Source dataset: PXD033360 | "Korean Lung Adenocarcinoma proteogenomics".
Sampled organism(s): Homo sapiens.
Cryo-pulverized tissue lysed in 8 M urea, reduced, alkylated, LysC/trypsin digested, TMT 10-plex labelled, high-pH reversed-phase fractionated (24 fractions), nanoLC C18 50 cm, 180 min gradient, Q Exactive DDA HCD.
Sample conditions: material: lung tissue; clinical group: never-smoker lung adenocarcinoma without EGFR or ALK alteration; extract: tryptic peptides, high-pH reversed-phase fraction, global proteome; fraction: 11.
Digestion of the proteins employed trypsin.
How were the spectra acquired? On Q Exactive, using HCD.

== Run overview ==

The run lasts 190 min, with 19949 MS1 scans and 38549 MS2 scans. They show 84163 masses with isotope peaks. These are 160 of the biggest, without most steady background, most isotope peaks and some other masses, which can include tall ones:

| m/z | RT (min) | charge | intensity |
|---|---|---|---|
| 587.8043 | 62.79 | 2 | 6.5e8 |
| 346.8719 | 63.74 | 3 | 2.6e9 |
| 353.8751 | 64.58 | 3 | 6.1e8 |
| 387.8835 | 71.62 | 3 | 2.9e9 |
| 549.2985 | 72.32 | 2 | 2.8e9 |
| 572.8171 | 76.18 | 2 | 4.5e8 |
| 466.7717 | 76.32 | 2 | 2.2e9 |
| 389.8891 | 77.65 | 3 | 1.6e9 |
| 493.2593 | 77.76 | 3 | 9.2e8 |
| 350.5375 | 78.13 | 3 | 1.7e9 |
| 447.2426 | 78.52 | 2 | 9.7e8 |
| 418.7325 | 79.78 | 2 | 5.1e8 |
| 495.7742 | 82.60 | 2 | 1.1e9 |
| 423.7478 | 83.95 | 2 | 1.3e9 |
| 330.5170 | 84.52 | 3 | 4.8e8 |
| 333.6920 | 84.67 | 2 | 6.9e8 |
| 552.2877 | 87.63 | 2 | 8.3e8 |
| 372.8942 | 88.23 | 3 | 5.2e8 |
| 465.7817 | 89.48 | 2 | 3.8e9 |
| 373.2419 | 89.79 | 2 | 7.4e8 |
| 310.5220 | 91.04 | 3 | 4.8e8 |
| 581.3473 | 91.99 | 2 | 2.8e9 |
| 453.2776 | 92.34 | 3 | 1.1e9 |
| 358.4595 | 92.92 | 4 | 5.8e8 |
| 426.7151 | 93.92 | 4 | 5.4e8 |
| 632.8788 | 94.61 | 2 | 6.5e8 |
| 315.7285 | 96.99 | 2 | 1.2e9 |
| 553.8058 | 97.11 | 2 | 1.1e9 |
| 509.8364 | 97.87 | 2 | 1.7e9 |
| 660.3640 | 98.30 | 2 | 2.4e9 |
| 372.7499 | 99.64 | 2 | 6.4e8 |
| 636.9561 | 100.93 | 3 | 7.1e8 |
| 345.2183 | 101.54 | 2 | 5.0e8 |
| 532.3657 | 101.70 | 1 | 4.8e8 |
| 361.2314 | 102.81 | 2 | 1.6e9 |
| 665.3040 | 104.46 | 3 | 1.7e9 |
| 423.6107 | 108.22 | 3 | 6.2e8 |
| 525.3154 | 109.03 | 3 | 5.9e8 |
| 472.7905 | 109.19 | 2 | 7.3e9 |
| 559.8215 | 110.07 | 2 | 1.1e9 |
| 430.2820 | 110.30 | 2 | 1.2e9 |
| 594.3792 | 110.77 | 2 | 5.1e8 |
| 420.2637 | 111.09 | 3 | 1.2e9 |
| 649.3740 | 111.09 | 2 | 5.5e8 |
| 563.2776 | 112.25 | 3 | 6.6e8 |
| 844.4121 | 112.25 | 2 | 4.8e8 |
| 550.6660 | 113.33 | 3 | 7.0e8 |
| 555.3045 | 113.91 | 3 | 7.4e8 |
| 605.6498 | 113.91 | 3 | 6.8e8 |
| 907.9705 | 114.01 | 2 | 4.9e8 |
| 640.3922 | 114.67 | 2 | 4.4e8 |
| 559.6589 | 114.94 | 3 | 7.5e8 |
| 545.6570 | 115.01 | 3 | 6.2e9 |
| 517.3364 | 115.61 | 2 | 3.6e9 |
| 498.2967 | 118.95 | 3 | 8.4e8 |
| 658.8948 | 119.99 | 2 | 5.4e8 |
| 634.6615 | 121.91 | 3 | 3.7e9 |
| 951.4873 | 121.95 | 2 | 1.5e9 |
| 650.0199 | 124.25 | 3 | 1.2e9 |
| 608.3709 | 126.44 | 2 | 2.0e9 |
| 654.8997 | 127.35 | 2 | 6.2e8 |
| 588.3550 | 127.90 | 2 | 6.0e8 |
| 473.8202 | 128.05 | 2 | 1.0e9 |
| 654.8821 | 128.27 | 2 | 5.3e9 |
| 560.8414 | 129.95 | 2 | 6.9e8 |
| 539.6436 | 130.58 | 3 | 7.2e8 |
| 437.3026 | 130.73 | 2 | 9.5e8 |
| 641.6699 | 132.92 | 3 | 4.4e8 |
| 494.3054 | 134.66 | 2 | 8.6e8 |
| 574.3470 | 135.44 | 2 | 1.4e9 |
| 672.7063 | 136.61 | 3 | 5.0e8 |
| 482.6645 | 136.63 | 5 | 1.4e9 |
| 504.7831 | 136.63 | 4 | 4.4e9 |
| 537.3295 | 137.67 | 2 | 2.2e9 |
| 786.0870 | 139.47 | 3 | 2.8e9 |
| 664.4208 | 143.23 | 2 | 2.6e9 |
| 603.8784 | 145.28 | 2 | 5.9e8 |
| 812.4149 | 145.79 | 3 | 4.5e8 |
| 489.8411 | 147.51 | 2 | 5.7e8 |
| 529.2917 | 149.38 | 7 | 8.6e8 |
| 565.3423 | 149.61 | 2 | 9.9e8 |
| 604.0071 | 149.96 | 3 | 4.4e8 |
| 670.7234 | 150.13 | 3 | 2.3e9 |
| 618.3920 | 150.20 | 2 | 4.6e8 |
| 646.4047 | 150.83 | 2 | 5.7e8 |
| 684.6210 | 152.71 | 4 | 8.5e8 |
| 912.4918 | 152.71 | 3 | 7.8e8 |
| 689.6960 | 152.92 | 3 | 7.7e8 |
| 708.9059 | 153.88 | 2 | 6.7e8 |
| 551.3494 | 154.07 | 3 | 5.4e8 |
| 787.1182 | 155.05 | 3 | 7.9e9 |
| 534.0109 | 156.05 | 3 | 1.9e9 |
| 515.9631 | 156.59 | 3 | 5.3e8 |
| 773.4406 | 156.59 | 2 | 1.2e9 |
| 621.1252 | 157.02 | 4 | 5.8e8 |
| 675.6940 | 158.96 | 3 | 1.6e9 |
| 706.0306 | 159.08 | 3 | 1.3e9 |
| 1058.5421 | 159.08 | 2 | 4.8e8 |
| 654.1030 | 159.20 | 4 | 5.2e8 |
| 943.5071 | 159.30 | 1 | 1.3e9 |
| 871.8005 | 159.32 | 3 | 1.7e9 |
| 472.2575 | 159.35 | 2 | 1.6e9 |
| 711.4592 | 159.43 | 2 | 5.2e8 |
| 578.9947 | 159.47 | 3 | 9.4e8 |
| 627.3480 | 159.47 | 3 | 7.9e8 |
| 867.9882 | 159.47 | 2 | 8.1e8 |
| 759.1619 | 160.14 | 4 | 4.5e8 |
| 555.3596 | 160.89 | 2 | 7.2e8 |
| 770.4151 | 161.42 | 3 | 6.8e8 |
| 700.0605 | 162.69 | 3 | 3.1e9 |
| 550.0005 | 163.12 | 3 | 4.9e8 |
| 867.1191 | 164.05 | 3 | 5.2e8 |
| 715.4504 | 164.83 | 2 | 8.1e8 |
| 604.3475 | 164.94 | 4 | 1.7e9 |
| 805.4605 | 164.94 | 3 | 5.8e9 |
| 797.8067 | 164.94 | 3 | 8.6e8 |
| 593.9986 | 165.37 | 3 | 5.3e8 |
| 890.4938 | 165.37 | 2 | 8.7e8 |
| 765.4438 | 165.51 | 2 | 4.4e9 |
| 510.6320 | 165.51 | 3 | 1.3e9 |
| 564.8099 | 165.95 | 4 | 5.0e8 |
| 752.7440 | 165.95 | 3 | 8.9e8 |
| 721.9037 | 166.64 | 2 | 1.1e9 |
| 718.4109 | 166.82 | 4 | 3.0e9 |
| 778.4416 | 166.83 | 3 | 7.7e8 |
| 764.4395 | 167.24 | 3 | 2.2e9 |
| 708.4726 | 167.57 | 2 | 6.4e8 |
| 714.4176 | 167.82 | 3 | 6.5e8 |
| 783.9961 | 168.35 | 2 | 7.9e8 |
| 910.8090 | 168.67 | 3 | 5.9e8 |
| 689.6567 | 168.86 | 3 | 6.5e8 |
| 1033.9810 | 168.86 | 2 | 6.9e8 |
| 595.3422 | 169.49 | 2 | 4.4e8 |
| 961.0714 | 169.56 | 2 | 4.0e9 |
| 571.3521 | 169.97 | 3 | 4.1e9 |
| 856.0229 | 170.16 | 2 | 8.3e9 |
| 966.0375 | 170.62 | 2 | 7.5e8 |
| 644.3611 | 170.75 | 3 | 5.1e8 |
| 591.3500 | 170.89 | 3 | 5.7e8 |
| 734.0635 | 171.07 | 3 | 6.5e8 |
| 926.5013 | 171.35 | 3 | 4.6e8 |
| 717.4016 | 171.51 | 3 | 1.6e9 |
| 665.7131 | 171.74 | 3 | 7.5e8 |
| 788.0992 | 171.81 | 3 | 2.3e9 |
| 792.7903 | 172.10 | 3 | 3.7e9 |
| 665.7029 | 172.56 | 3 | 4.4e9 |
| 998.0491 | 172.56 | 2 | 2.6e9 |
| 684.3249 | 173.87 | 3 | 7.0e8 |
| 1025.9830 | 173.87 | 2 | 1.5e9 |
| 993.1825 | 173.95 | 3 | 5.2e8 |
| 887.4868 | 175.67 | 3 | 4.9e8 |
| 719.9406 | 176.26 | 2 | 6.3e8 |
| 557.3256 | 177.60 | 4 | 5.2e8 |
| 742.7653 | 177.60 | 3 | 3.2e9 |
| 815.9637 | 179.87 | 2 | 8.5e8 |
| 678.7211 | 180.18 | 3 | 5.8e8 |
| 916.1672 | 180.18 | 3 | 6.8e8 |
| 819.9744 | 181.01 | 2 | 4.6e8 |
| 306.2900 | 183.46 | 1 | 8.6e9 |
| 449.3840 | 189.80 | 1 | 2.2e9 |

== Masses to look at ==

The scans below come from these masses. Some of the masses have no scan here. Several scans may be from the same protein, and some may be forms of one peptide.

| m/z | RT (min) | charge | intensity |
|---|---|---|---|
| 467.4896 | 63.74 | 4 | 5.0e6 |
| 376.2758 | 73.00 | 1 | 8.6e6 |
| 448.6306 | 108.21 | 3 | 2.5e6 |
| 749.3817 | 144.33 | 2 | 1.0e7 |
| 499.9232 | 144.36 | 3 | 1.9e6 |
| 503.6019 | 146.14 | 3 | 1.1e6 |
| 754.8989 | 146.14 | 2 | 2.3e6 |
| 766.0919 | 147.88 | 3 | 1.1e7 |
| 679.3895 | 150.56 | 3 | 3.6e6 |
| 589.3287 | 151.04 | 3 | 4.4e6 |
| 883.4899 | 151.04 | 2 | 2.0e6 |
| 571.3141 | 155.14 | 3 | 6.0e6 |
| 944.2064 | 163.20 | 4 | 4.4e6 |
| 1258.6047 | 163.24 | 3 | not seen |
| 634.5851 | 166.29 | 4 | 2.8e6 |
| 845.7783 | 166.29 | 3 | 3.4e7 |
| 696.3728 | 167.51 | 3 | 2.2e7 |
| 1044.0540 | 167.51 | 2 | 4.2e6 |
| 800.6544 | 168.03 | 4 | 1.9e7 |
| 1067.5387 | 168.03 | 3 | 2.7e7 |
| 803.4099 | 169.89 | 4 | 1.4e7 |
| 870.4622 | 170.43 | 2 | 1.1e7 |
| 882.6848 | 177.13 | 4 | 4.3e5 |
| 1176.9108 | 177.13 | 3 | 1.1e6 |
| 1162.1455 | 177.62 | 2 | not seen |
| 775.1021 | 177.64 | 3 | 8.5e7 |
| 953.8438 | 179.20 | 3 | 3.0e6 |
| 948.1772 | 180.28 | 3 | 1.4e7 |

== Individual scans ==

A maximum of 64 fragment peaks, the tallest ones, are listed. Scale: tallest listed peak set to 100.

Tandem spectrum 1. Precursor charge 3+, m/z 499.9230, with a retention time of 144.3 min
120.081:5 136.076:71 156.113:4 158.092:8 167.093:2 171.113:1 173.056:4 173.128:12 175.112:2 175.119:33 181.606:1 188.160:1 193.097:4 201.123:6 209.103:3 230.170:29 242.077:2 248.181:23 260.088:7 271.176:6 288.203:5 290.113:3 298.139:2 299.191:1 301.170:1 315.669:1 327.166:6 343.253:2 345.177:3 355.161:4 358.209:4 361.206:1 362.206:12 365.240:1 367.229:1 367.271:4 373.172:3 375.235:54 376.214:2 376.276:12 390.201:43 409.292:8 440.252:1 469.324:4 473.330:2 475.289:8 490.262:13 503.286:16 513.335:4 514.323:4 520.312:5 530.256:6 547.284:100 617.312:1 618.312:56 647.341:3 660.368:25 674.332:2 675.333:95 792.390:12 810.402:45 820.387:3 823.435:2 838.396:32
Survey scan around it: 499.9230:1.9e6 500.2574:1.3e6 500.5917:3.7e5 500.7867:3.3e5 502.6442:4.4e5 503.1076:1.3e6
Peak assignments: 175.119 = y(1)+ +R | 288.203 = y(2)+ +I | 375.235 = y(3)+ +S | 490.262 = y(4)+ +D | 547.284 = y(5)+ +G | 660.368 = y(6)+ +I | 823.435 = y(7)+ +Y | 390.201 = b(1)+ +(tmt)-C(cam) | 503.286 = b(2)+ +L | 618.312 = b(3)+ +D | 675.333 = b(4)+ +G | 838.396 = b(5)+ +Y | 158.092 = y(1)-NH3+ | 271.176 = y(2)-NH3+ | 358.209 = y(3)-NH3+ | 530.256 = y(5)-NH3+ | 820.387 = b(5)-H2O+ | 362.206 = a(1)+ | 475.289 = a(2)+ | 647.341 = a(4)+ | 810.402 = a(5)+ | 171.113 = internal IG | 173.056 = internal DG | 173.128 = internal SI-CO | 201.123 = internal SI | 242.077 = internal GDS-H2O | 260.088 = internal GDS | 373.172 = internal IGDS | 136.076 = imm(Y) | 230.170 = whole tag
Peptide candidates:
  (tmt)-C(cam)LDGYIGDSIR, probability 0.99

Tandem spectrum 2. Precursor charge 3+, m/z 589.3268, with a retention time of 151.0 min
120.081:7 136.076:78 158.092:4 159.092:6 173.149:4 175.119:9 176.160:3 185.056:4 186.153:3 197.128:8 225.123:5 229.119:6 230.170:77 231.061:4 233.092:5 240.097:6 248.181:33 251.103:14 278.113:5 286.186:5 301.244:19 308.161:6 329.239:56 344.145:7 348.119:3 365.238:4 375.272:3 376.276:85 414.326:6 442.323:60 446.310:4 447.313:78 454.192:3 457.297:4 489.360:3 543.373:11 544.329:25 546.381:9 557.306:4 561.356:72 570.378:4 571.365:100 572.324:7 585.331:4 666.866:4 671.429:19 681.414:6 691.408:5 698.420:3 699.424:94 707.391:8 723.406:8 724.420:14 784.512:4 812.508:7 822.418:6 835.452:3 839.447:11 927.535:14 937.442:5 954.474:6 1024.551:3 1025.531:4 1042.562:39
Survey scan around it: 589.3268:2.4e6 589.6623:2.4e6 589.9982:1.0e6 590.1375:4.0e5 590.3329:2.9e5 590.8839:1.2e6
Peak assignments: 376.276 = y(1)+ +K(tmt) | 447.313 = y(2)+ +A | 561.356 = y(3)+ +N | 724.420 = y(4)+ +Y | 839.447 = y(5)+ +D | 954.474 = y(6)+ +D | 329.239 = b(1)+ +(tmt)-V | 442.323 = b(2)+ +L | 571.365 = b(3)+ +E | 699.424 = b(4)+ +Q | 812.508 = b(5)+ +L | 927.535 = b(6)+ +D | 1042.562 = b(7)+ +D | 544.329 = y(3)-NH3+ | 707.391 = y(4)-NH3+ | 822.418 = y(5)-NH3+ | 937.442 = y(6)-NH3+ | 681.414 = b(4)-H2O+ | 1024.551 = b(7)-H2O+ | 1025.531 = b(7)-NH3+ | 301.244 = a(1)+ | 414.326 = a(2)+ | 543.373 = a(3)+ | 671.429 = a(4)+ | 784.512 = a(5)+ | 229.119 = internal LD | 231.061 = internal DD | 278.113 = internal YN | 344.145 = internal LDD | 136.076 = imm(Y) | 230.170 = whole tag
Peptide candidates:
  (tmt)-VLEQLDDYNAK(tmt), probability 0.99

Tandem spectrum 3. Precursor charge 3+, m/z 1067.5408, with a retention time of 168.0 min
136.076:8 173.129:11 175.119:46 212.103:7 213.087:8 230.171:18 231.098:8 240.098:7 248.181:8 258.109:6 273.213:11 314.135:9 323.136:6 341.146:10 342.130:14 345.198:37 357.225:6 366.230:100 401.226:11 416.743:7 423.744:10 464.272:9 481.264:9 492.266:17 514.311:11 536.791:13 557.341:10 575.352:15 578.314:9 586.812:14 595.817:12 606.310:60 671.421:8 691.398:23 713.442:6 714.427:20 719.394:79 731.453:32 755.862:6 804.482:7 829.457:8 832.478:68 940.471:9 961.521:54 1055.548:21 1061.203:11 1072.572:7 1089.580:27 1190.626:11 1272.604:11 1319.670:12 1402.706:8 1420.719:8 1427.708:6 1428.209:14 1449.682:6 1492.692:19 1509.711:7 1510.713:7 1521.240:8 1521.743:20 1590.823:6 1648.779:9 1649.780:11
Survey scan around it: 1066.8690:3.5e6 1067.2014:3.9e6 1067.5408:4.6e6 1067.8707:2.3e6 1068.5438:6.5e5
Peak assignments: 175.119 = y(1)+ +R | 731.453 = y(6)+ | 366.230 = y(6)++ | 423.744 = y(7)++ +D | 1072.572 = y(9)+ +PE | 536.791 = y(9)++ | 1509.711 = y(13)+ | 940.471 = y(17)++ | 1427.708 = y(25)++ | 345.198 = b(1)+ +(tmt)-D | 492.266 = b(2)+ +F | 606.310 = b(3)+ +N | 719.394 = b(4)+ +L | 832.478 = b(5)+ +L | 961.521 = b(6)+ +E | 1089.580 = b(7)+ +Q | 1190.626 = b(8)+ +T | 1319.670 = b(9)+ +E | 1420.719 = b(10)+ +T | 1590.823 = b(12)+ +LG | 401.226 = y(3)-NH3+ | 514.311 = y(4)-NH3+ | 713.442 = y(6)-H2O+ | 714.427 = y(6)-NH3+ | 357.225 = y(6)-H2O++ | 829.457 = y(7)-NH3+ | 1055.548 = y(9)-NH3+ | 1272.604 = y(11)-NH3+ | 1492.692 = y(13)-NH3+ | 1648.779 = y(15)-NH3+ | 1402.706 = b(10)-H2O+ | 464.272 = a(2)+ | 578.314 = a(3)+ | 691.398 = a(4)+ | 804.482 = a(5)+ | 1061.203 = p-NH3+++ | 213.087 = internal TE-H2O | 231.098 = internal TE | 240.098 = internal EQ-H2O | 258.109 = internal EQ | 342.130 = internal PED | 136.076 = imm(Y) | 230.171 = whole tag | 1428.209 = y(25)++ iso1 | 1510.713 = y(13)+ iso1 | 1649.780 = y(15)-NH3+ iso1
Peptide candidates:
  (tmt)-DFNLLEQTETLGVGYGC(cam)PEDSLISRR selected as M+2, probability 0.99

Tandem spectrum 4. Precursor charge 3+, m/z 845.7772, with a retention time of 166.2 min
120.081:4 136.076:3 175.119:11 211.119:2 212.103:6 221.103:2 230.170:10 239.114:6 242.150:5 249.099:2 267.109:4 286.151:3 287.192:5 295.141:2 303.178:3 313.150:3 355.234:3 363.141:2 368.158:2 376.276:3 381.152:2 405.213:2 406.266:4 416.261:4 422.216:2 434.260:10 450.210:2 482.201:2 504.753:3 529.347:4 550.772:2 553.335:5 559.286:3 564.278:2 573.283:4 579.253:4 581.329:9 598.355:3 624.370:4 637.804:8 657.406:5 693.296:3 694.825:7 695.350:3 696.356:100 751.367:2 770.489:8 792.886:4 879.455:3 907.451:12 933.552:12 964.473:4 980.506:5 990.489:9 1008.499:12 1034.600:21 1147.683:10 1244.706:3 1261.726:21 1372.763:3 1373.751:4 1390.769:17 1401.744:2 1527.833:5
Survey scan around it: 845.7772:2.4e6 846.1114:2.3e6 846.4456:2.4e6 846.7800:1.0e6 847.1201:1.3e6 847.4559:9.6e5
Peak assignments: 175.119 = y(1)+ +R | 303.178 = y(2)+ +Q | 416.261 = y(3)+ +L | 529.347 = y(4)+ +L | 657.406 = y(5)+ +Q | 770.489 = y(6)+ +L | 933.552 = y(7)+ +Y | 1034.600 = y(8)+ +T | 1147.683 = y(9)+ +L | 1261.726 = y(10)+ +N | 1390.769 = y(11)+ +E | 1527.833 = y(12)+ +H | 287.192 = b(1)+ +(tmt)-G | 434.260 = b(2)+ +F | 581.329 = b(3)+ +F | 696.356 = b(4)+ +D | 907.451 = b(6)+ +PN | 1008.499 = b(7)+ +T | 573.283 = b(8)++ +H | 637.804 = b(9)++ +E | 694.825 = b(10)++ +N | 751.367 = b(11)++ +L | 286.151 = y(2)-NH3+ | 1244.706 = y(10)-NH3+ | 1372.763 = y(11)-H2O+ | 1373.751 = y(11)-NH3+ | 990.489 = b(7)-H2O+ | 564.278 = b(8)-H2O++ | 792.886 = b(12)-H2O++ | 406.266 = a(2)+ | 553.335 = a(3)+ | 879.455 = a(6)+ | 980.506 = a(7)+ | 211.119 = internal TH-CO | 212.103 = internal PN | 221.103 = internal TH-H2O | 239.114 = internal TH | 242.150 = internal LQ | 249.099 = internal HE-H2O | 267.109 = internal HE | 295.141 = internal PNT-H2O | 313.150 = internal PNT | 355.234 = internal LQL | 363.141 = internal HEN-H2O | 368.158 = internal THE | 381.152 = internal HEN | 405.213 = internal YLQ | 450.210 = internal PNTH | 482.201 = internal NTHE | 579.253 = internal PNTHE | 693.296 = internal PNTHEN | 120.081 = imm(F) | 136.076 = imm(Y) | 230.170 = whole tag
Peptide candidates:
  (tmt)-GFFDPNTHENLTYLQLLQR, probability 0.99

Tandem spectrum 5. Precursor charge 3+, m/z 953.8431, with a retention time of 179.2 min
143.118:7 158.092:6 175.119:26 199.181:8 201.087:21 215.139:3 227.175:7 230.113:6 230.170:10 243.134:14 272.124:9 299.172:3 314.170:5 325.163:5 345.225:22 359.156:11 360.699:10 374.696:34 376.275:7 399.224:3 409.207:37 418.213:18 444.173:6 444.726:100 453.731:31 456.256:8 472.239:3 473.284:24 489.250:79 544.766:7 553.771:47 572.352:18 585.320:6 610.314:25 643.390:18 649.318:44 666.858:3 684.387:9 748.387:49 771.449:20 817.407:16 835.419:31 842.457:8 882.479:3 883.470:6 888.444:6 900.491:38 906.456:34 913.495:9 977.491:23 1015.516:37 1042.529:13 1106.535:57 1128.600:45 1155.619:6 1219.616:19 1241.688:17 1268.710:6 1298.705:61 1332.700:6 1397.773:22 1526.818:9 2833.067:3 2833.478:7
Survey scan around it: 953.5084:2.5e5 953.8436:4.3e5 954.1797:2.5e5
Peak assignments: 175.119 = y(1)+ +R | 345.225 = y(3)+ +GL | 473.284 = y(4)+ +Q | 572.352 = y(5)+ +V | 643.390 = y(6)+ +A | 771.449 = y(7)+ +Q | 900.491 = y(8)+ +E | 1015.516 = y(9)+ +D | 1128.600 = y(10)+ +L | 1241.688 = y(11)+ +I | 1298.705 = y(12)+ +G | 1397.773 = y(13)+ +V | 1526.818 = y(14)+ +E | 649.318 = b(5)+ | 748.387 = b(6)+ +V | 835.419 = b(7)+ +S | 906.456 = b(8)+ +A | 977.491 = b(9)+ +A | 1106.535 = b(10)+ +E | 1219.616 = b(11)+ +L | 1332.700 = b(12)+ +L | 158.092 = y(1)-NH3+ | 456.256 = y(4)-NH3+ | 882.479 = y(8)-H2O+ | 883.470 = y(8)-NH3+ | 585.320 = b(5)-CH4SO+ | 684.387 = b(6)-CH4SO+ | 817.407 = b(7)-H2O+ | 842.457 = b(8)-CH4SO+ | 888.444 = b(8)-H2O+ | 913.495 = b(9)-CH4SO+ | 1155.619 = b(11)-CH4SO+ | 1268.710 = b(12)-CH4SO+ | 199.181 = internal LL-CO | 201.087 = internal AE | 215.139 = internal EL-CO | 227.175 = internal LL | 230.113 = internal SAA | 243.134 = internal EL | 272.124 = internal AAE | 299.172 = internal QAV | 314.170 = internal AEL | 359.156 = internal SAAE | 399.224 = internal LEVG | 444.173 = internal DEQA | 230.170 = whole tag
Peptide candidates:
  (tmt)-SM(ox)GGAVSAAELLEVGILDEQAVQGLR selected as M+1, probability 0.99

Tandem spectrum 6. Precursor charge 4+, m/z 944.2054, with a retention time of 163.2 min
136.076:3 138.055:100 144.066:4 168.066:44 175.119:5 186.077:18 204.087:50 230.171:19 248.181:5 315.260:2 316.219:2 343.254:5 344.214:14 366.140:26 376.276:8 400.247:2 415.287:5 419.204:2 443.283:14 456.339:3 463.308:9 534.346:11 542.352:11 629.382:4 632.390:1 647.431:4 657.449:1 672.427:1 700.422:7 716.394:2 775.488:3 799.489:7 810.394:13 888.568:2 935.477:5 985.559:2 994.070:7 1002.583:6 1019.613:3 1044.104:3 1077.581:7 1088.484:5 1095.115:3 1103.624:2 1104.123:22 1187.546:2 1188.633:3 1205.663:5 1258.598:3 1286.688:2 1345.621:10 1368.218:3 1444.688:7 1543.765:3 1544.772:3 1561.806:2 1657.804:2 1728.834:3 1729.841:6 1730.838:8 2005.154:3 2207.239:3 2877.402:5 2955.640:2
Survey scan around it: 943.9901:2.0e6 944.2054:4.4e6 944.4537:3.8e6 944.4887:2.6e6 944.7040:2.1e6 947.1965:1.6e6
Peak assignments: 376.276 = y(1)+ +K(tmt) | 463.308 = y(2)+ +S | 534.346 = y(3)+ +A | 647.431 = y(4)+ +L | 775.488 = y(5)+ +Q | 888.568 = y(6)+ +L | 1019.613 = y(7)+ +M | 343.254 = b(1)+ +(tmt)-I | 456.339 = b(2)+ +L | 799.489 = b(5)+ +NQT | 985.559 = b(7)+ +AD | 1002.583 = y(7)-NH3+ | 315.260 = a(1)+ | 138.055 = HexNAc fragment oxonium | 144.066 = HexNAc fragment oxonium | 168.066 = HexNAc-2H2O oxonium | 186.077 = HexNAc-H2O oxonium | 204.087 = HexNAc oxonium | 366.140 = HexHexNAc oxonium | 1104.123 = Y1++ | 1286.688 = Y3++ | 2207.239 = Y1+ | 230.171 = whole tag
Peptide candidates:
  (tmt)-ILNQTADMLQLASK(tmt) with an N-glycan of about 1769 Da, composition not settled, taking the precursor as the M+1 isotope peak, probability 0.90

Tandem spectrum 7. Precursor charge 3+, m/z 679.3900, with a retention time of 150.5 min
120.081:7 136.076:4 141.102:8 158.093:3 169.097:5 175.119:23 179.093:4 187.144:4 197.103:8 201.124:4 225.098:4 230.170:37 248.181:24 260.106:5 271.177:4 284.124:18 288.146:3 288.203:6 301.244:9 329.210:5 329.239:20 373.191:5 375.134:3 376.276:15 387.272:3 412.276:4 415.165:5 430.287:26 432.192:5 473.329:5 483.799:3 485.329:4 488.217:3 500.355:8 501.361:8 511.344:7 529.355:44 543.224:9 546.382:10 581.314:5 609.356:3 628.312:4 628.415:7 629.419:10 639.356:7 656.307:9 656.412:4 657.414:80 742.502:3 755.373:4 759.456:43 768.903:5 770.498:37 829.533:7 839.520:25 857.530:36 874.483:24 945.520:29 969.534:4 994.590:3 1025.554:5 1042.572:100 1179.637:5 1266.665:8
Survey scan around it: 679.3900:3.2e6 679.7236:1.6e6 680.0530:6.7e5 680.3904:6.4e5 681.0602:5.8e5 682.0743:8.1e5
Peak assignments: 175.119 = y(1)+ +R | 288.203 = y(2)+ +L | 387.272 = y(3)+ +V | 500.355 = y(4)+ +L | 628.415 = y(5)+ +Q | 759.456 = y(6)+ +M | 874.483 = y(7)+ +D | 945.520 = y(8)+ +A | 1042.572 = y(9)+ +P | 1179.637 = y(10)+ +H | 1266.665 = y(11)+ +S | 329.239 = b(1)+ +(tmt)-V | 430.287 = b(2)+ +T | 529.355 = b(3)+ +V | 657.414 = b(4)+ +Q | 770.498 = b(5)+ +L | 857.530 = b(6)+ +S | 994.590 = b(7)+ +H | 639.356 = b(10)++ +PAD | 768.903 = b(12)++ +MQ | 158.093 = y(1)-NH3+ | 271.177 = y(2)-NH3+ | 1025.554 = y(9)-NH3+ | 581.314 = y(10)-H2O++ | 412.276 = b(2)-H2O+ | 511.344 = b(3)-H2O+ | 839.520 = b(6)-H2O+ | 301.244 = a(1)+ | 501.361 = a(3)+ | 629.419 = a(4)+ | 742.502 = a(5)+ | 829.533 = a(6)+ | 141.102 = internal PA-CO | 169.097 = internal PA | 197.103 = internal SH-CO | 201.124 = internal TV | 225.098 = internal SH | 260.106 = internal MQ | 284.124 = internal PAD | 373.191 = internal MQL | 375.134 = internal DMQ | 415.165 = internal PADM | 488.217 = internal DMQL | 543.224 = internal PADMQ | 656.307 = internal PADMQL | 230.170 = whole tag
Peptide candidates:
  (tmt)-VTVQLSHPADMQLVLR, probability 0.99

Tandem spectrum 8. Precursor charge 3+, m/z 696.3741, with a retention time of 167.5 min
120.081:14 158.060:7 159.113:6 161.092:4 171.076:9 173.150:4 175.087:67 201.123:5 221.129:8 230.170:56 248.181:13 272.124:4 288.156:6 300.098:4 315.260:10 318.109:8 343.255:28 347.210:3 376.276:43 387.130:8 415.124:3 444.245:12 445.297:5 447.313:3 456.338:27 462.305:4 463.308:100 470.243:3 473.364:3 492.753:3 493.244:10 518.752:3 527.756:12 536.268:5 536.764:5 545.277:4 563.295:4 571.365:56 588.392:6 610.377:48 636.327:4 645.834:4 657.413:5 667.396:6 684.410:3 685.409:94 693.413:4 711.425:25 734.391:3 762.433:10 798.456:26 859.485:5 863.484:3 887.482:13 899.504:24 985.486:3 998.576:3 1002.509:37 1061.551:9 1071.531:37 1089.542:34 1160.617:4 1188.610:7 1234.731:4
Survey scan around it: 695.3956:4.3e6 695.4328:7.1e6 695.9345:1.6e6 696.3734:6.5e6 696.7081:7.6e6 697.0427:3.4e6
Peak assignments: 376.276 = y(1)+ +K(tmt) | 463.308 = y(2)+ +S | 610.377 = y(3)+ +F | 711.425 = y(4)+ +T | 798.456 = y(5)+ +S | 899.504 = y(6)+ +T | 998.576 = y(7)+ +V | 343.255 = b(1)+ +(tmt)-L | 456.338 = b(2)+ +L | 571.365 = b(3)+ +D | 685.409 = b(4)+ +N | 887.482 = b(5)+ +W(ox) | 1002.509 = b(6)+ +D | 1089.542 = b(7)+ +S | 1188.610 = b(8)+ +V | 445.297 = y(2)-H2O+ | 693.413 = y(4)-H2O+ | 347.210 = y(4)-H2O++ | 667.396 = b(4)-H2O+ | 985.486 = b(6)-NH3+ | 1071.531 = b(7)-H2O+ | 315.260 = a(1)+ | 657.413 = a(4)+ | 859.485 = a(5)+ | 1061.551 = a(7)+ | 1160.617 = a(8)+ | 201.123 = internal VT | 288.156 = internal SVT | 318.109 = internal W(ox)D | 120.081 = imm(F) | 230.170 = whole tag
Peptide candidates:
  (tmt)-LLDNW(ox)DSVTSTFSK(tmt), probability 0.90

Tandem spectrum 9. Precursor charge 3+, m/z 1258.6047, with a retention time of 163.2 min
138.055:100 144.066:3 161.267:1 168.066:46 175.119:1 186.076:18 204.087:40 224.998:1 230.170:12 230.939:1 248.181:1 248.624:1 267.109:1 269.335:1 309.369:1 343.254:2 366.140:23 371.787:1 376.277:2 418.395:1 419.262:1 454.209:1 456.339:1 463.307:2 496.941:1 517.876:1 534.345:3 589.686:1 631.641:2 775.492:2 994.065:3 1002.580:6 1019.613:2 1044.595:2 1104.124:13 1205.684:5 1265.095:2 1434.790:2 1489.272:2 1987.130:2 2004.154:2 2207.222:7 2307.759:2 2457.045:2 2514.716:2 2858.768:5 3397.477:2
Peak assignments: 376.277 = y(1)+ +K(tmt) | 463.307 = y(2)+ +S | 534.345 = y(3)+ +A | 775.492 = y(5)+ +QL | 1019.613 = y(7)+ +ML | 1205.684 = y(9)+ +AD | 1434.790 = y(11)+ +QT | 343.254 = b(1)+ +(tmt)-I | 456.339 = b(2)+ +L | 1002.580 = y(7)-NH3+ | 138.055 = HexNAc fragment oxonium | 144.066 = HexNAc fragment oxonium | 168.066 = HexNAc-2H2O oxonium | 186.076 = HexNAc-H2O oxonium | 204.087 = HexNAc oxonium | 366.140 = HexHexNAc oxonium | 1104.124 = Y1++ | 2004.154 = Y0+ | 2207.222 = Y1+ | 230.170 = whole tag
Peptide candidates:
  (tmt)-ILNQTADMLQLASK(tmt), glycosylated (about 1769 Da of glycan, composition uncertain), taking the precursor as the M+1 isotope peak, probability 0.90

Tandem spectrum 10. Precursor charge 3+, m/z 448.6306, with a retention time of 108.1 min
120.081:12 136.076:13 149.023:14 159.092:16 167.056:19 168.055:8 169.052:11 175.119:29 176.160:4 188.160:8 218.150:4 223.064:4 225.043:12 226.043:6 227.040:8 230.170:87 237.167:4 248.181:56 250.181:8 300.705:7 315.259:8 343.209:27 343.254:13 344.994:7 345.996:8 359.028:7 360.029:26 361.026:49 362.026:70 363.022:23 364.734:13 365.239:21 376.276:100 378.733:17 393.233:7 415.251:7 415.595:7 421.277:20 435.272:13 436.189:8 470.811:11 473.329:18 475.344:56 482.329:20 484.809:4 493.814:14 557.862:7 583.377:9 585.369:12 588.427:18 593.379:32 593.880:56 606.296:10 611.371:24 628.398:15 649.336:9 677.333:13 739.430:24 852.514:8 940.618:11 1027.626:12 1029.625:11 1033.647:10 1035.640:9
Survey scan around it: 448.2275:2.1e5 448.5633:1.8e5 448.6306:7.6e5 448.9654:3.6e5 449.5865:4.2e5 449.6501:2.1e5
Peak assignments: 376.276 = y(1)+ +K(tmt) | 475.344 = y(2)+ +V | 588.427 = y(3)+ +I | 343.254 = b(1)+ +(tmt)-L | 250.181 = b(2)++ +R | 628.398 = b(3)+ +E | 378.733 = b(4)++ +Q | 435.272 = b(5)++ +I | 484.809 = b(6)++ +V | 482.329 = b(2)-NH3+ | 611.371 = b(3)-NH3+ | 739.430 = b(4)-NH3+ | 852.514 = b(5)-NH3+ | 315.259 = a(1)+ | 230.170 = whole tag
Peptide candidates:
  (tmt)-LREQIVK(tmt), probability 0.60
  (tmt)-LREQLVK(tmt), probability 0.35

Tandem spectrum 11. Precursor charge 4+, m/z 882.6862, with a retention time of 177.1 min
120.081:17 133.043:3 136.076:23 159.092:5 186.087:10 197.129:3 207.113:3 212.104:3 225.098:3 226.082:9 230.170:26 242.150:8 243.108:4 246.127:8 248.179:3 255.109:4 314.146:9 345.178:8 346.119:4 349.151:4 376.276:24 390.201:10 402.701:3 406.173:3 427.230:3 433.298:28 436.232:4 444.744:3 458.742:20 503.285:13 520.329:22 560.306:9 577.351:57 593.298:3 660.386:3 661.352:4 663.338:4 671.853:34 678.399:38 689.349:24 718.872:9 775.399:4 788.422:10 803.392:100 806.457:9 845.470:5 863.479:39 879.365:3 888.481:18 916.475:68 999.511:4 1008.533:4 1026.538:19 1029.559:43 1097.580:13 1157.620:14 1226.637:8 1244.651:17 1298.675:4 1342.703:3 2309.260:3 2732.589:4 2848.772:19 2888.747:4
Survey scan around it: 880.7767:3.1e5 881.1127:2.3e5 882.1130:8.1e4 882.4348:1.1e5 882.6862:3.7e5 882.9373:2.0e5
Peak assignments: 376.276 = y(1)+ +K(tmt) | 433.298 = y(2)+ +G | 520.329 = y(3)+ +S | 577.351 = y(4)+ +G | 678.399 = y(5)+ +T | 806.457 = y(6)+ +Q | 863.479 = y(7)+ +G | 1026.538 = y(8)+ +Y | 1097.580 = y(9)+ +A | 1244.651 = y(10)+ +F | 390.201 = b(1)+ +(tmt)-C(cam) | 503.285 = b(2)+ +L | 560.306 = b(3)+ +G | 689.349 = b(4)+ +E | 803.392 = b(5)+ +N | 916.475 = b(6)+ +I | 1029.559 = b(7)+ +L | 1157.620 = b(8)+ +Q | 1342.703 = b(10)+ +NA | 660.386 = y(5)-H2O+ | 845.470 = y(7)-H2O+ | 1008.533 = y(8)-H2O+ | 1226.637 = y(10)-H2O+ | 661.352 = a(4)+ | 775.399 = a(5)+ | 888.481 = a(6)+ | 186.087 = internal NA | 242.150 = internal LQ | 243.108 = internal QN | 314.146 = internal QNA | 346.119 = internal NAC(cam) | 349.151 = internal YNA | 406.173 = internal GYNA | 427.230 = internal LQNA | 120.081 = imm(F) | 133.043 = imm(C(cam)) | 136.076 = imm(Y) | 230.170 = whole tag
Peptide candidates:
  (tmt)-C(cam)LGENILQNAFDGYNAC(cam)IFAYGQTGSGK(tmt) selected as M+1, probability 0.98

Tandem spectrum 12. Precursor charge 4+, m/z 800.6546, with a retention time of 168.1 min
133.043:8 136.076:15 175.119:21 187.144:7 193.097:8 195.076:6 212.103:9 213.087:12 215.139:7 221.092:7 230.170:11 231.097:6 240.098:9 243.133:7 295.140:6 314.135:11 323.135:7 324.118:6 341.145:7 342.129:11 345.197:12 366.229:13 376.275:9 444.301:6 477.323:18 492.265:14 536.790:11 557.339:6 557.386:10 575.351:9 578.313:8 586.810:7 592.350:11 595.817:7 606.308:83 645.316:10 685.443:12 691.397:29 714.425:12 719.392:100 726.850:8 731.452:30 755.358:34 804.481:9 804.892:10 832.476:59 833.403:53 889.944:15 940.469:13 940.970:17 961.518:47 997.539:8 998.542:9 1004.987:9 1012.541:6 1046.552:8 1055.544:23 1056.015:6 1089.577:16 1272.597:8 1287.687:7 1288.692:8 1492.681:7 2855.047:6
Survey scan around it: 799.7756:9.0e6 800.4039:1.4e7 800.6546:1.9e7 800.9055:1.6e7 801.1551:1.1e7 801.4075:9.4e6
Peak assignments: 175.119 = y(1)+ +R | 731.452 = y(6)+ | 366.229 = y(6)++ | 536.790 = y(9)++ +PED | 645.316 = y(11)++ +GC(cam) | 726.850 = y(12)++ +Y | 755.358 = y(13)++ +G | 804.892 = y(14)++ +V | 833.403 = y(15)++ +G | 889.944 = y(16)++ +L | 940.469 = y(17)++ +T | 1004.987 = y(18)++ +E | 345.197 = b(1)+ +(tmt)-D | 492.265 = b(2)+ +F | 606.308 = b(3)+ +N | 719.392 = b(4)+ +L | 832.476 = b(5)+ +L | 961.518 = b(6)+ +E | 1089.577 = b(7)+ +Q | 714.425 = y(6)-NH3+ | 1055.544 = y(9)-NH3+ | 1272.597 = y(11)-NH3+ | 1492.681 = y(13)-NH3+ | 578.313 = a(3)+ | 691.397 = a(4)+ | 804.481 = a(5)+ | 187.144 = internal TL-CO | 193.097 = internal GY-CO | 213.087 = internal TE-H2O | 215.139 = internal TL | 221.092 = internal GY | 231.097 = internal TE | 243.133 = internal LE | 324.118 = internal PED-H2O | 342.129 = internal PED | 133.043 = imm(C(cam)) | 136.076 = imm(Y) | 230.170 = whole tag | 940.970 = y(17)++ iso1
Peptide candidates:
  (tmt)-DFNLLEQTETLGVGYGC(cam)PEDSLISRR selected as M+1, probability 0.99

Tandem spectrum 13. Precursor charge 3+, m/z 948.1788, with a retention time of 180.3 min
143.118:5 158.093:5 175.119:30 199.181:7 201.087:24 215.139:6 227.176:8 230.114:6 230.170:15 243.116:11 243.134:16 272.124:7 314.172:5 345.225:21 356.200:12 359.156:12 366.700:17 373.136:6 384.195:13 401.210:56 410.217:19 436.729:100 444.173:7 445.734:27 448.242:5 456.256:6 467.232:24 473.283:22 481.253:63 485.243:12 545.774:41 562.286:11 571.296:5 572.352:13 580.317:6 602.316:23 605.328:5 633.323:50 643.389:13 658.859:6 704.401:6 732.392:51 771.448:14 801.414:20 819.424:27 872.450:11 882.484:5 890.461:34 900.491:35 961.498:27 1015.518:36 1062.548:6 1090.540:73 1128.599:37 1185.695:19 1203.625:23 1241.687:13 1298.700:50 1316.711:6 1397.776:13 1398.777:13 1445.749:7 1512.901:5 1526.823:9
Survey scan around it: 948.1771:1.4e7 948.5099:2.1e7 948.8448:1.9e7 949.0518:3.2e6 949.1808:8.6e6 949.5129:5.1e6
Peak assignments: 175.119 = y(1)+ +R | 345.225 = y(3)+ +GL | 473.283 = y(4)+ +Q | 572.352 = y(5)+ +V | 643.389 = y(6)+ +A | 771.448 = y(7)+ +Q | 900.491 = y(8)+ +E | 1015.518 = y(9)+ +D | 1128.599 = y(10)+ +L | 1241.687 = y(11)+ +I | 1298.700 = y(12)+ +G | 1397.776 = y(13)+ +V | 1526.823 = y(14)+ +E | 448.242 = b(2)+ +(tmt)-SM | 562.286 = b(4)+ +GG | 633.323 = b(5)+ +A | 732.392 = b(6)+ +V | 819.424 = b(7)+ +S | 890.461 = b(8)+ +A | 961.498 = b(9)+ +A | 1090.540 = b(10)+ +E | 1203.625 = b(11)+ +L | 1316.711 = b(12)+ +L | 1445.749 = b(13)+ +E | 158.093 = y(1)-NH3+ | 456.256 = y(4)-NH3+ | 882.484 = y(8)-H2O+ | 801.414 = b(7)-H2O+ | 872.450 = b(8)-H2O+ | 605.328 = a(5)+ | 704.401 = a(6)+ | 1062.548 = a(10)+ | 199.181 = internal LL-CO | 201.087 = internal AE | 215.139 = internal EL-CO | 227.176 = internal LL | 230.114 = internal SAA | 243.134 = internal EL | 272.124 = internal AAE | 314.172 = internal AEL | 359.156 = internal SAAE | 373.136 = internal DEQ | 444.173 = internal DEQA | 230.170 = whole tag | 1398.777 = y(13)+ iso1
Peptide candidates:
  (tmt)-SMGGAVSAAELLEVGILDEQAVQGLR, probability 0.99

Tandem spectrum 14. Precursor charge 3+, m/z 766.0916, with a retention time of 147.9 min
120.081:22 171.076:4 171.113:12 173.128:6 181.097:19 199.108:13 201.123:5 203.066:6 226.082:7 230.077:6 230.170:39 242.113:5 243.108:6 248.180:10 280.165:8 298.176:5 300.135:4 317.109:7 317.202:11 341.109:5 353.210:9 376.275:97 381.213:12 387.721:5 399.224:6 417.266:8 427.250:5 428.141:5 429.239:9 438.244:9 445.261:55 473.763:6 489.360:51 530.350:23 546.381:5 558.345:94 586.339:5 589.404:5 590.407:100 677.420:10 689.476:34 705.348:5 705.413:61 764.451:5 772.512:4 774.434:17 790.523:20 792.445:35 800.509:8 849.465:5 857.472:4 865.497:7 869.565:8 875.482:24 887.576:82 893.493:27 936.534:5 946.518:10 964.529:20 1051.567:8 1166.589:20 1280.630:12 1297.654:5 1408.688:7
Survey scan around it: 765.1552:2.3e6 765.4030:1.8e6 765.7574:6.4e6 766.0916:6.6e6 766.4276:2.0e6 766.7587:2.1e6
Peak assignments: nothing assigned
Peptide candidates: no peptide assigned

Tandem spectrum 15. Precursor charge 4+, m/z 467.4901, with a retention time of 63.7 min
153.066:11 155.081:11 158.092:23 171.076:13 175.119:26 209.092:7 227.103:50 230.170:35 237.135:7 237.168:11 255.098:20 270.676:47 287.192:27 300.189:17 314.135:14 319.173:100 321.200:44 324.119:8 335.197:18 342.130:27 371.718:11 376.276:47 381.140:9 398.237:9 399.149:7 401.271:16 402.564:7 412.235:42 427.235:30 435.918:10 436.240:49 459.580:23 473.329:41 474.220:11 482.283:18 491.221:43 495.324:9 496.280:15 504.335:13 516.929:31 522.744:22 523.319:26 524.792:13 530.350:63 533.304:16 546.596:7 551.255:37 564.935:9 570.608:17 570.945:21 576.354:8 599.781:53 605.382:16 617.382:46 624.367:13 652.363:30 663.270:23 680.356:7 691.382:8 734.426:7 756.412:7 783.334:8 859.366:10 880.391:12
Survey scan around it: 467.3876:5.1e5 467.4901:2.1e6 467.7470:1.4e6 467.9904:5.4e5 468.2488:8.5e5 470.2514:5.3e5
Peak assignments: 175.119 = y(1)+ +R | 319.173 = y(3)+ +SG | 491.221 = y(5)+ +GD | 663.270 = y(7)+ +GD | 474.220 = y(10)++ +AGR | 522.744 = y(11)++ +P | 551.255 = y(12)++ +G | 599.781 = y(13)++ +P | 287.192 = b(1)+ +(tmt)-G | 270.676 = b(3)++ +PR | 335.197 = b(4)++ +E | 412.235 = b(6)++ +PG | 496.280 = b(8)++ +PA | 524.792 = b(9)++ +G | 459.580 = b(12)+++ +RGD | 516.929 = b(14)+++ +GD | 158.092 = y(1)-NH3+ | 209.092 = y(4)-NH3++ | 859.366 = y(9)-NH3+ | 523.319 = b(3)-NH3+ | 652.363 = b(4)-NH3+ | 680.356 = b(12)-NH3++ | 155.081 = internal PG | 227.103 = internal EP | 230.170 = whole tag
Peptide candidates:
  (tmt)-GPREPGPAGRGDGDSGR, probability 0.99

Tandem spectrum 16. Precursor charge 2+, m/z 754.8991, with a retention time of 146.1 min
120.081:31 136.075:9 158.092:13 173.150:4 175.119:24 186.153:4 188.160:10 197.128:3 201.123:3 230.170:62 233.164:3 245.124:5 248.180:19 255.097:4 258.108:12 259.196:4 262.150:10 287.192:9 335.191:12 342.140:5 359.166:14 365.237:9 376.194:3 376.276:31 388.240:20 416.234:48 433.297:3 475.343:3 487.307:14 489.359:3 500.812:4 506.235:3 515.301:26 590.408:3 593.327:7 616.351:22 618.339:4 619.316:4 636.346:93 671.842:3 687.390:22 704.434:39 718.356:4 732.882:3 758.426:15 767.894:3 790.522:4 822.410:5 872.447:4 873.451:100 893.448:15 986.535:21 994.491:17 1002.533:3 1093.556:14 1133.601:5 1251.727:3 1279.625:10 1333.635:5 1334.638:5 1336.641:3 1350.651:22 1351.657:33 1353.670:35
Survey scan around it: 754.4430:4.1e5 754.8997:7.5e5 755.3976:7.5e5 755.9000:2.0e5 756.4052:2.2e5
Peak assignments: 175.119 = y(1)+ +R | 262.150 = y(2)+ +S | 376.194 = y(3)+ +N | 636.346 = y(5)+ +LF | 822.410 = y(7)+ +AD | 893.448 = y(8)+ +A | 994.491 = y(9)+ +T | 1093.556 = y(10)+ +V | 287.192 = b(1)+ +(tmt)-G | 416.234 = b(2)+ +E | 515.301 = b(3)+ +V | 616.351 = b(4)+ +T | 687.390 = b(5)+ +A | 758.426 = b(6)+ +A | 873.451 = b(7)+ +D | 986.535 = b(8)+ +L | 1133.601 = b(9)+ +F | 158.092 = y(1)-NH3+ | 245.124 = y(2)-NH3+ | 359.166 = y(3)-NH3+ | 506.235 = y(4)-NH3+ | 618.339 = y(5)-H2O+ | 619.316 = y(5)-NH3+ | 259.196 = a(1)+ | 388.240 = a(2)+ | 487.307 = a(3)+ | 201.123 = internal VT | 258.108 = internal AAD | 120.081 = imm(F) | 230.170 = whole tag
Peptide candidates:
  (tmt)-GEVTAADLFNSR, probability 0.99

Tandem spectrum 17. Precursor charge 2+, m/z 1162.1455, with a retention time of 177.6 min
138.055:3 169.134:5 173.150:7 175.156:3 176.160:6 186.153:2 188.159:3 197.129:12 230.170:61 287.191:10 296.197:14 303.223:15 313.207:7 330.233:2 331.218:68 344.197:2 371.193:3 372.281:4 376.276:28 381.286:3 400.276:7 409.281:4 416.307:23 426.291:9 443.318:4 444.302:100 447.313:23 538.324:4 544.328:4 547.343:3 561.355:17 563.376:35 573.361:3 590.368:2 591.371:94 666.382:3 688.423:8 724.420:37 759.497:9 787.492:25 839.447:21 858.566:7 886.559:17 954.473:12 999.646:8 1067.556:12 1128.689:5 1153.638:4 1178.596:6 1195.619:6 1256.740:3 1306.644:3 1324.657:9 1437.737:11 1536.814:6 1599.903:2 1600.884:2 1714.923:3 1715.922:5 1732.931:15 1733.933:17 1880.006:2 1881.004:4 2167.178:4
Against scan 2, the neutral mass is about 557.32 Da heavier. Recurring here: that scan's y(1)+, y(2)+, y(3)+, y(4)+, y(5)+ and y(6)+. Moved by the same mass: scan 2's b(1)+ to 886.559 (b(6)+ here), b(2)+ to 999.646 (b(7)+ here), b(3)+ to 1128.689 (b(8)+ here), b(4)+ to 1256.740 (b(9)+ here).
Peak assignments: 376.276 = y(1)+ +K(tmt) | 447.313 = y(2)+ +A | 561.355 = y(3)+ +N | 724.420 = y(4)+ +Y | 839.447 = y(5)+ +D | 954.473 = y(6)+ +D | 1067.556 = y(7)+ +L | 1195.619 = y(8)+ +Q | 1324.657 = y(9)+ +E | 1437.737 = y(10)+ +L | 1536.814 = y(11)+ +V | 1732.931 = y(13)+ +PV | 1880.006 = y(14)+ +F | 331.218 = b(1)+ +(tmt)-T | 444.302 = b(2)+ +L | 591.371 = b(3)+ +F | 688.423 = b(4)+ +P | 787.492 = b(5)+ +V | 886.559 = b(6)+ +V | 999.646 = b(7)+ +L | 1128.689 = b(8)+ +E | 1256.740 = b(9)+ +Q | 544.328 = y(3)-NH3+ | 1178.596 = y(8)-NH3+ | 1306.644 = y(9)-H2O+ | 1714.923 = y(13)-H2O+ | 426.291 = b(2)-H2O+ | 573.361 = b(3)-H2O+ | 303.223 = a(1)+ | 416.307 = a(2)+ | 563.376 = a(3)+ | 759.497 = a(5)+ | 858.566 = a(6)+ | 1153.638 = p-NH3++ | 169.134 = internal PV-CO | 197.129 = internal PV | 296.197 = internal PVV | 344.197 = internal FPV | 371.193 = internal LEQ | 409.281 = internal PVVL | 538.324 = internal PVVLE | 666.382 = internal PVVLEQ | 230.170 = whole tag | 1715.922 = y(13)-H2O+ iso1 | 1733.933 = y(13)+ iso1
Peptide candidates:
  (tmt)-TLFPVVLEQLDDYNAK(tmt), probability 0.99

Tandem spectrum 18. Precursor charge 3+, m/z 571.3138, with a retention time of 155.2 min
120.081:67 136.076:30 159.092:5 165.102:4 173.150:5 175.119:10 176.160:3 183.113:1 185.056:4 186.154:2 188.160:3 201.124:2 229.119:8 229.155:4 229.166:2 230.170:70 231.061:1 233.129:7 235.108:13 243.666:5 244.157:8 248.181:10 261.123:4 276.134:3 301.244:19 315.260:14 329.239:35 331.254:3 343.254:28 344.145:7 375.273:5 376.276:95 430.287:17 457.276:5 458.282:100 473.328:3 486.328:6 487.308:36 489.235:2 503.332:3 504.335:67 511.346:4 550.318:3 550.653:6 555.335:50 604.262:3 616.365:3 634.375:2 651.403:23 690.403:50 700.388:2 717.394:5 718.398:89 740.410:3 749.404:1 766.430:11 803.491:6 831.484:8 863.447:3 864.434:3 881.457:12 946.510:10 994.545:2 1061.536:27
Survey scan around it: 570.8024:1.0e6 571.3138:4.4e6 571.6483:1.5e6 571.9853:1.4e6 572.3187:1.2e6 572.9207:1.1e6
Peak assignments: 376.276 = y(1)+ +K(tmt) | 504.335 = y(2)+ +Q | 651.403 = y(3)+ +F | 766.430 = y(4)+ +D | 881.457 = y(5)+ +D | 994.545 = y(6)+ +L | 329.239 = b(1)+ +(tmt)-V | 458.282 = b(2)+ +Q(deam) | 555.335 = b(3)+ +P | 718.398 = b(4)+ +Y | 831.484 = b(5)+ +L | 946.510 = b(6)+ +D | 1061.536 = b(7)+ +D | 486.328 = y(2)-H2O+ | 487.308 = y(2)-NH3+ | 244.157 = y(2)-NH3++ | 634.375 = y(3)-NH3+ | 749.404 = y(4)-NH3+ | 863.447 = y(5)-H2O+ | 864.434 = y(5)-NH3+ | 700.388 = b(4)-H2O+ | 301.244 = a(1)+ | 430.287 = a(2)+ | 690.403 = a(4)+ | 803.491 = a(5)+ | 201.124 = internal LD-CO | 229.119 = internal LD | 231.061 = internal DD | 233.129 = internal PY-CO | 261.123 = internal PY | 276.134 = internal FQ | 344.145 = internal LDD | 489.235 = internal PYLD | 604.262 = internal PYLDD | 120.081 = imm(F) | 136.076 = imm(Y) | 230.170 = whole tag
Peptide candidates:
  (tmt)-VQ(deam)PYLDDFQK(tmt), probability 0.99

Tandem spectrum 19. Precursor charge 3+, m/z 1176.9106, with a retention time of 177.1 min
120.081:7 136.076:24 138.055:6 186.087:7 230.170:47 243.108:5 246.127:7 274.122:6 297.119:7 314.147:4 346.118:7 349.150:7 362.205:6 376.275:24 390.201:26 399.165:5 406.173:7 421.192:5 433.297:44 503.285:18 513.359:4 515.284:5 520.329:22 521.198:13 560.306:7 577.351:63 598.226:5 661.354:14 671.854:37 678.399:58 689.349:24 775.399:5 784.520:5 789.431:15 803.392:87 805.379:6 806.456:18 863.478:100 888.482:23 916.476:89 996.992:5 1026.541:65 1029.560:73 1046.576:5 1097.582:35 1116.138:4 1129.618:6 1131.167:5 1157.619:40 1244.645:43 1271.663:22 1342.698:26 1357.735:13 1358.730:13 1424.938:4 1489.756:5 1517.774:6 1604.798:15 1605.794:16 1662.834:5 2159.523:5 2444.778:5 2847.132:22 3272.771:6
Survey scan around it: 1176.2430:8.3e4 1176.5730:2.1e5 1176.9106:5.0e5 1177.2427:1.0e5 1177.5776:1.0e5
Peak assignments: 376.275 = y(1)+ +K(tmt) | 433.297 = y(2)+ +G | 520.329 = y(3)+ +S | 577.351 = y(4)+ +G | 678.399 = y(5)+ +T | 806.456 = y(6)+ +Q | 863.478 = y(7)+ +G | 1026.541 = y(8)+ +Y | 1097.582 = y(9)+ +A | 1244.645 = y(10)+ +F | 1357.735 = y(11)+ +I | 1517.774 = y(12)+ +C(cam) | 390.201 = b(1)+ +(tmt)-C(cam) | 503.285 = b(2)+ +L | 560.306 = b(3)+ +G | 689.349 = b(4)+ +E | 803.392 = b(5)+ +N | 916.476 = b(6)+ +I | 1029.560 = b(7)+ +L | 1157.619 = b(8)+ +Q | 1271.663 = b(9)+ +N | 1342.698 = b(10)+ +A | 1489.756 = b(11)+ +F | 1604.798 = b(12)+ +D | 789.431 = y(6)-NH3+ | 362.205 = a(1)+ | 661.354 = a(4)+ | 775.399 = a(5)+ | 888.482 = a(6)+ | 1129.618 = a(8)+ | 186.087 = internal NA | 243.108 = internal QN | 246.127 = internal C(cam)I-CO | 274.122 = internal C(cam)I | 314.147 = internal QNA | 346.118 = internal NAC(cam) | 349.150 = internal YNA | 406.173 = internal GYNA | 421.192 = internal C(cam)IF | 120.081 = imm(F) | 136.076 = imm(Y) | 230.170 = whole tag | 1358.730 = y(11)+ iso1 | 1605.794 = b(12)+ iso1
Peptide candidates:
  (tmt)-C(cam)LGENILQNAFDGYNAC(cam)IFAYGQTGSGK(tmt) selected as M+2, probability 0.95

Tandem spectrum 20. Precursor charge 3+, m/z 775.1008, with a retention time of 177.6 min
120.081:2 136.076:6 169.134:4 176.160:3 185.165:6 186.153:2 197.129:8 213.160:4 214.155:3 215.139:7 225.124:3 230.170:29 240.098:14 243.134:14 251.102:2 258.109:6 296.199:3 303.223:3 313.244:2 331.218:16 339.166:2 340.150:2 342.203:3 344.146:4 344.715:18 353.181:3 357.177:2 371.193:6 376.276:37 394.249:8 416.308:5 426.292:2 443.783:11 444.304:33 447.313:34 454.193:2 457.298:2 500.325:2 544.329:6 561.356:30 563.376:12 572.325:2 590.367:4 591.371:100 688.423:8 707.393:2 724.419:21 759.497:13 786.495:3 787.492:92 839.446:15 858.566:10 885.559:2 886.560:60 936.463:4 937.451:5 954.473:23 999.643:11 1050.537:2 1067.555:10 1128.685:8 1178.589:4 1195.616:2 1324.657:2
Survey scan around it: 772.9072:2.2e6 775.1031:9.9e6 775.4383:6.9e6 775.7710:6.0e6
Same neutral mass as scan 17, in a different charge state and at about the same time. Recurring here: that scan's y(2)+, y(3)+, y(4)+, y(5)+, y(6)+, y(7)+, y(8)+ and y(9)+.
Peak assignments: 376.276 = y(1)+ +K(tmt) | 447.313 = y(2)+ +A | 561.356 = y(3)+ +N | 724.419 = y(4)+ +Y | 839.446 = y(5)+ +D | 954.473 = y(6)+ +D | 1067.555 = y(7)+ +L | 1195.616 = y(8)+ +Q | 1324.657 = y(9)+ +E | 331.218 = b(1)+ +(tmt)-T | 444.304 = b(2)+ +L | 591.371 = b(3)+ +F | 688.423 = b(4)+ +P | 787.492 = b(5)+ +V | 886.560 = b(6)+ +V | 999.643 = b(7)+ +L | 1128.685 = b(8)+ +E | 544.329 = y(3)-NH3+ | 707.393 = y(4)-NH3+ | 936.463 = y(6)-H2O+ | 937.451 = y(6)-NH3+ | 1050.537 = y(7)-NH3+ | 1178.589 = y(8)-NH3+ | 426.292 = b(2)-H2O+ | 303.223 = a(1)+ | 416.308 = a(2)+ | 563.376 = a(3)+ | 759.497 = a(5)+ | 858.566 = a(6)+ | 169.134 = internal PV-CO | 185.165 = internal VL-CO | 197.129 = internal PV | 213.160 = internal VL | 215.139 = internal LE-CO | 225.124 = internal LE-H2O | 240.098 = internal EQ-H2O | 243.134 = internal LE | 258.109 = internal EQ | 296.199 = internal PVV | 342.203 = internal VLE | 344.146 = internal LDD | 353.181 = internal LEQ-H2O | 357.177 = internal QLD | 371.193 = internal LEQ | 120.081 = imm(F) | 136.076 = imm(Y) | 230.170 = whole tag
Peptide candidates:
  (tmt)-TLFPVVLEQLDDYNAK(tmt), probability 0.99

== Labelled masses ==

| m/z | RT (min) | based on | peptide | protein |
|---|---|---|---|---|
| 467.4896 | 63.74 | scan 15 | (tmt)-GPREPGPAGRGDGDSGR | EPPK1 |
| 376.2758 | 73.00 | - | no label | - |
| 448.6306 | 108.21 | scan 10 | (tmt)-LREQIVK(tmt) (I or L uncertain) | KIF13B (or a close relative) |
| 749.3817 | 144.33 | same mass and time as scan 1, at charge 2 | (tmt)-C(cam)LDGYIGDSIR | LAMA4 |
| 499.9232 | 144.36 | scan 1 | (tmt)-C(cam)LDGYIGDSIR | LAMA4 |
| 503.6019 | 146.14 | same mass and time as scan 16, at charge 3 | (tmt)-GEVTAADLFNSR | EPPK1 |
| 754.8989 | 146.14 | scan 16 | (tmt)-GEVTAADLFNSR | EPPK1 |
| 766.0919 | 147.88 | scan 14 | no label | - |
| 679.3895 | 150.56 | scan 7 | (tmt)-VTVQLSHPADMQLVLR | KIF13B |
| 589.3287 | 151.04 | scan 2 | (tmt)-VLEQLDDYNAK(tmt) | LAMA4 |
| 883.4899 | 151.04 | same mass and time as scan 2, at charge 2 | (tmt)-VLEQLDDYNAK(tmt) | LAMA4 |
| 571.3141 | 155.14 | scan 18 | (tmt)-VQ(deam)PYLDDFQK(tmt) | APOA1 |
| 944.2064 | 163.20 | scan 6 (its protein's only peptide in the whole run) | (tmt)-ILNQTADMLQLASK(tmt) carrying about 1769 Da of N-glycan of unsettled composition, taking the precursor as the M+1 isotope peak | ANGPTL2 (rests on one peptide) |
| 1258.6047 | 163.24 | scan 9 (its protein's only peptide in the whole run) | (tmt)-ILNQTADMLQLASK(tmt) carrying about 1769 Da of N-glycan of unsettled composition, taking the precursor as the M+1 isotope peak | ANGPTL2 (rests on one peptide) |
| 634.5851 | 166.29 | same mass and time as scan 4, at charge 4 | (tmt)-GFFDPNTHENLTYLQLLQR | EPPK1 |
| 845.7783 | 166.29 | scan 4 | (tmt)-GFFDPNTHENLTYLQLLQR | EPPK1 |
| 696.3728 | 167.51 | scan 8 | (tmt)-LLDNW(ox)DSVTSTFSK(tmt) | APOA1 |
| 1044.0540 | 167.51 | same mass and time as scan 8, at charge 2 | (tmt)-LLDNW(ox)DSVTSTFSK(tmt) | APOA1 |
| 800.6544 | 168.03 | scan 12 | (tmt)-DFNLLEQTETLGVGYGC(cam)PEDSLISRR selected as M+1 | LAMA4 |
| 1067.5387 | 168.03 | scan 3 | (tmt)-DFNLLEQTETLGVGYGC(cam)PEDSLISRR selected as M+2 | LAMA4 |
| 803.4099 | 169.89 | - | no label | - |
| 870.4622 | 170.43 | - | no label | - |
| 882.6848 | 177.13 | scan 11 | (tmt)-C(cam)LGENILQNAFDGYNAC(cam)IFAYGQTGSGK(tmt) selected as M+1 | KIF13B |
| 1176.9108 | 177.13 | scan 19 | (tmt)-C(cam)LGENILQNAFDGYNAC(cam)IFAYGQTGSGK(tmt) selected as M+2 | KIF13B |
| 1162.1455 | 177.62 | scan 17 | (tmt)-TLFPVVLEQLDDYNAK(tmt) | LAMA4 |
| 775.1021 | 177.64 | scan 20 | (tmt)-TLFPVVLEQLDDYNAK(tmt) | LAMA4 |
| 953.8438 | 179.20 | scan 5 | (tmt)-SM(ox)GGAVSAAELLEVGILDEQAVQGLR selected as M+1 | EPPK1 |
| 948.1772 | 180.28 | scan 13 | (tmt)-SMGGAVSAAELLEVGILDEQAVQGLR | EPPK1 |

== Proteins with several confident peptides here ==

- Scans 1, 2, 3, 12, 17 and 20: 4 peptides of Laminin subunit alpha-4 (LAMA4, Q16363). These scans cover residues 113-123, 469-484 and 1211-1236 of its 1823 residues.
- Scans 4, 5, 13, 15 and 16: 4 peptides of Epiplakin (EPPK1, P58107). These scans cover residues 237-262, 1852-1863, 2594-2610 and 5053-5071 of its 5088 residues.
- Scans 7, 10, 11 and 19: 3 peptides of Kinesin-like protein KIF13B (KIF13B, Q9NQT8). These scans cover residues 82-109, 686-692 and 1253-1268 of its 1826 residues. 1 of the peptides could also come from a close relative.
- Scans 8 and 18: 2 peptides of Apolipoprotein A-I (APOA1, P02647). These scans cover residues 70-83 and 121-130 of its 267 residues.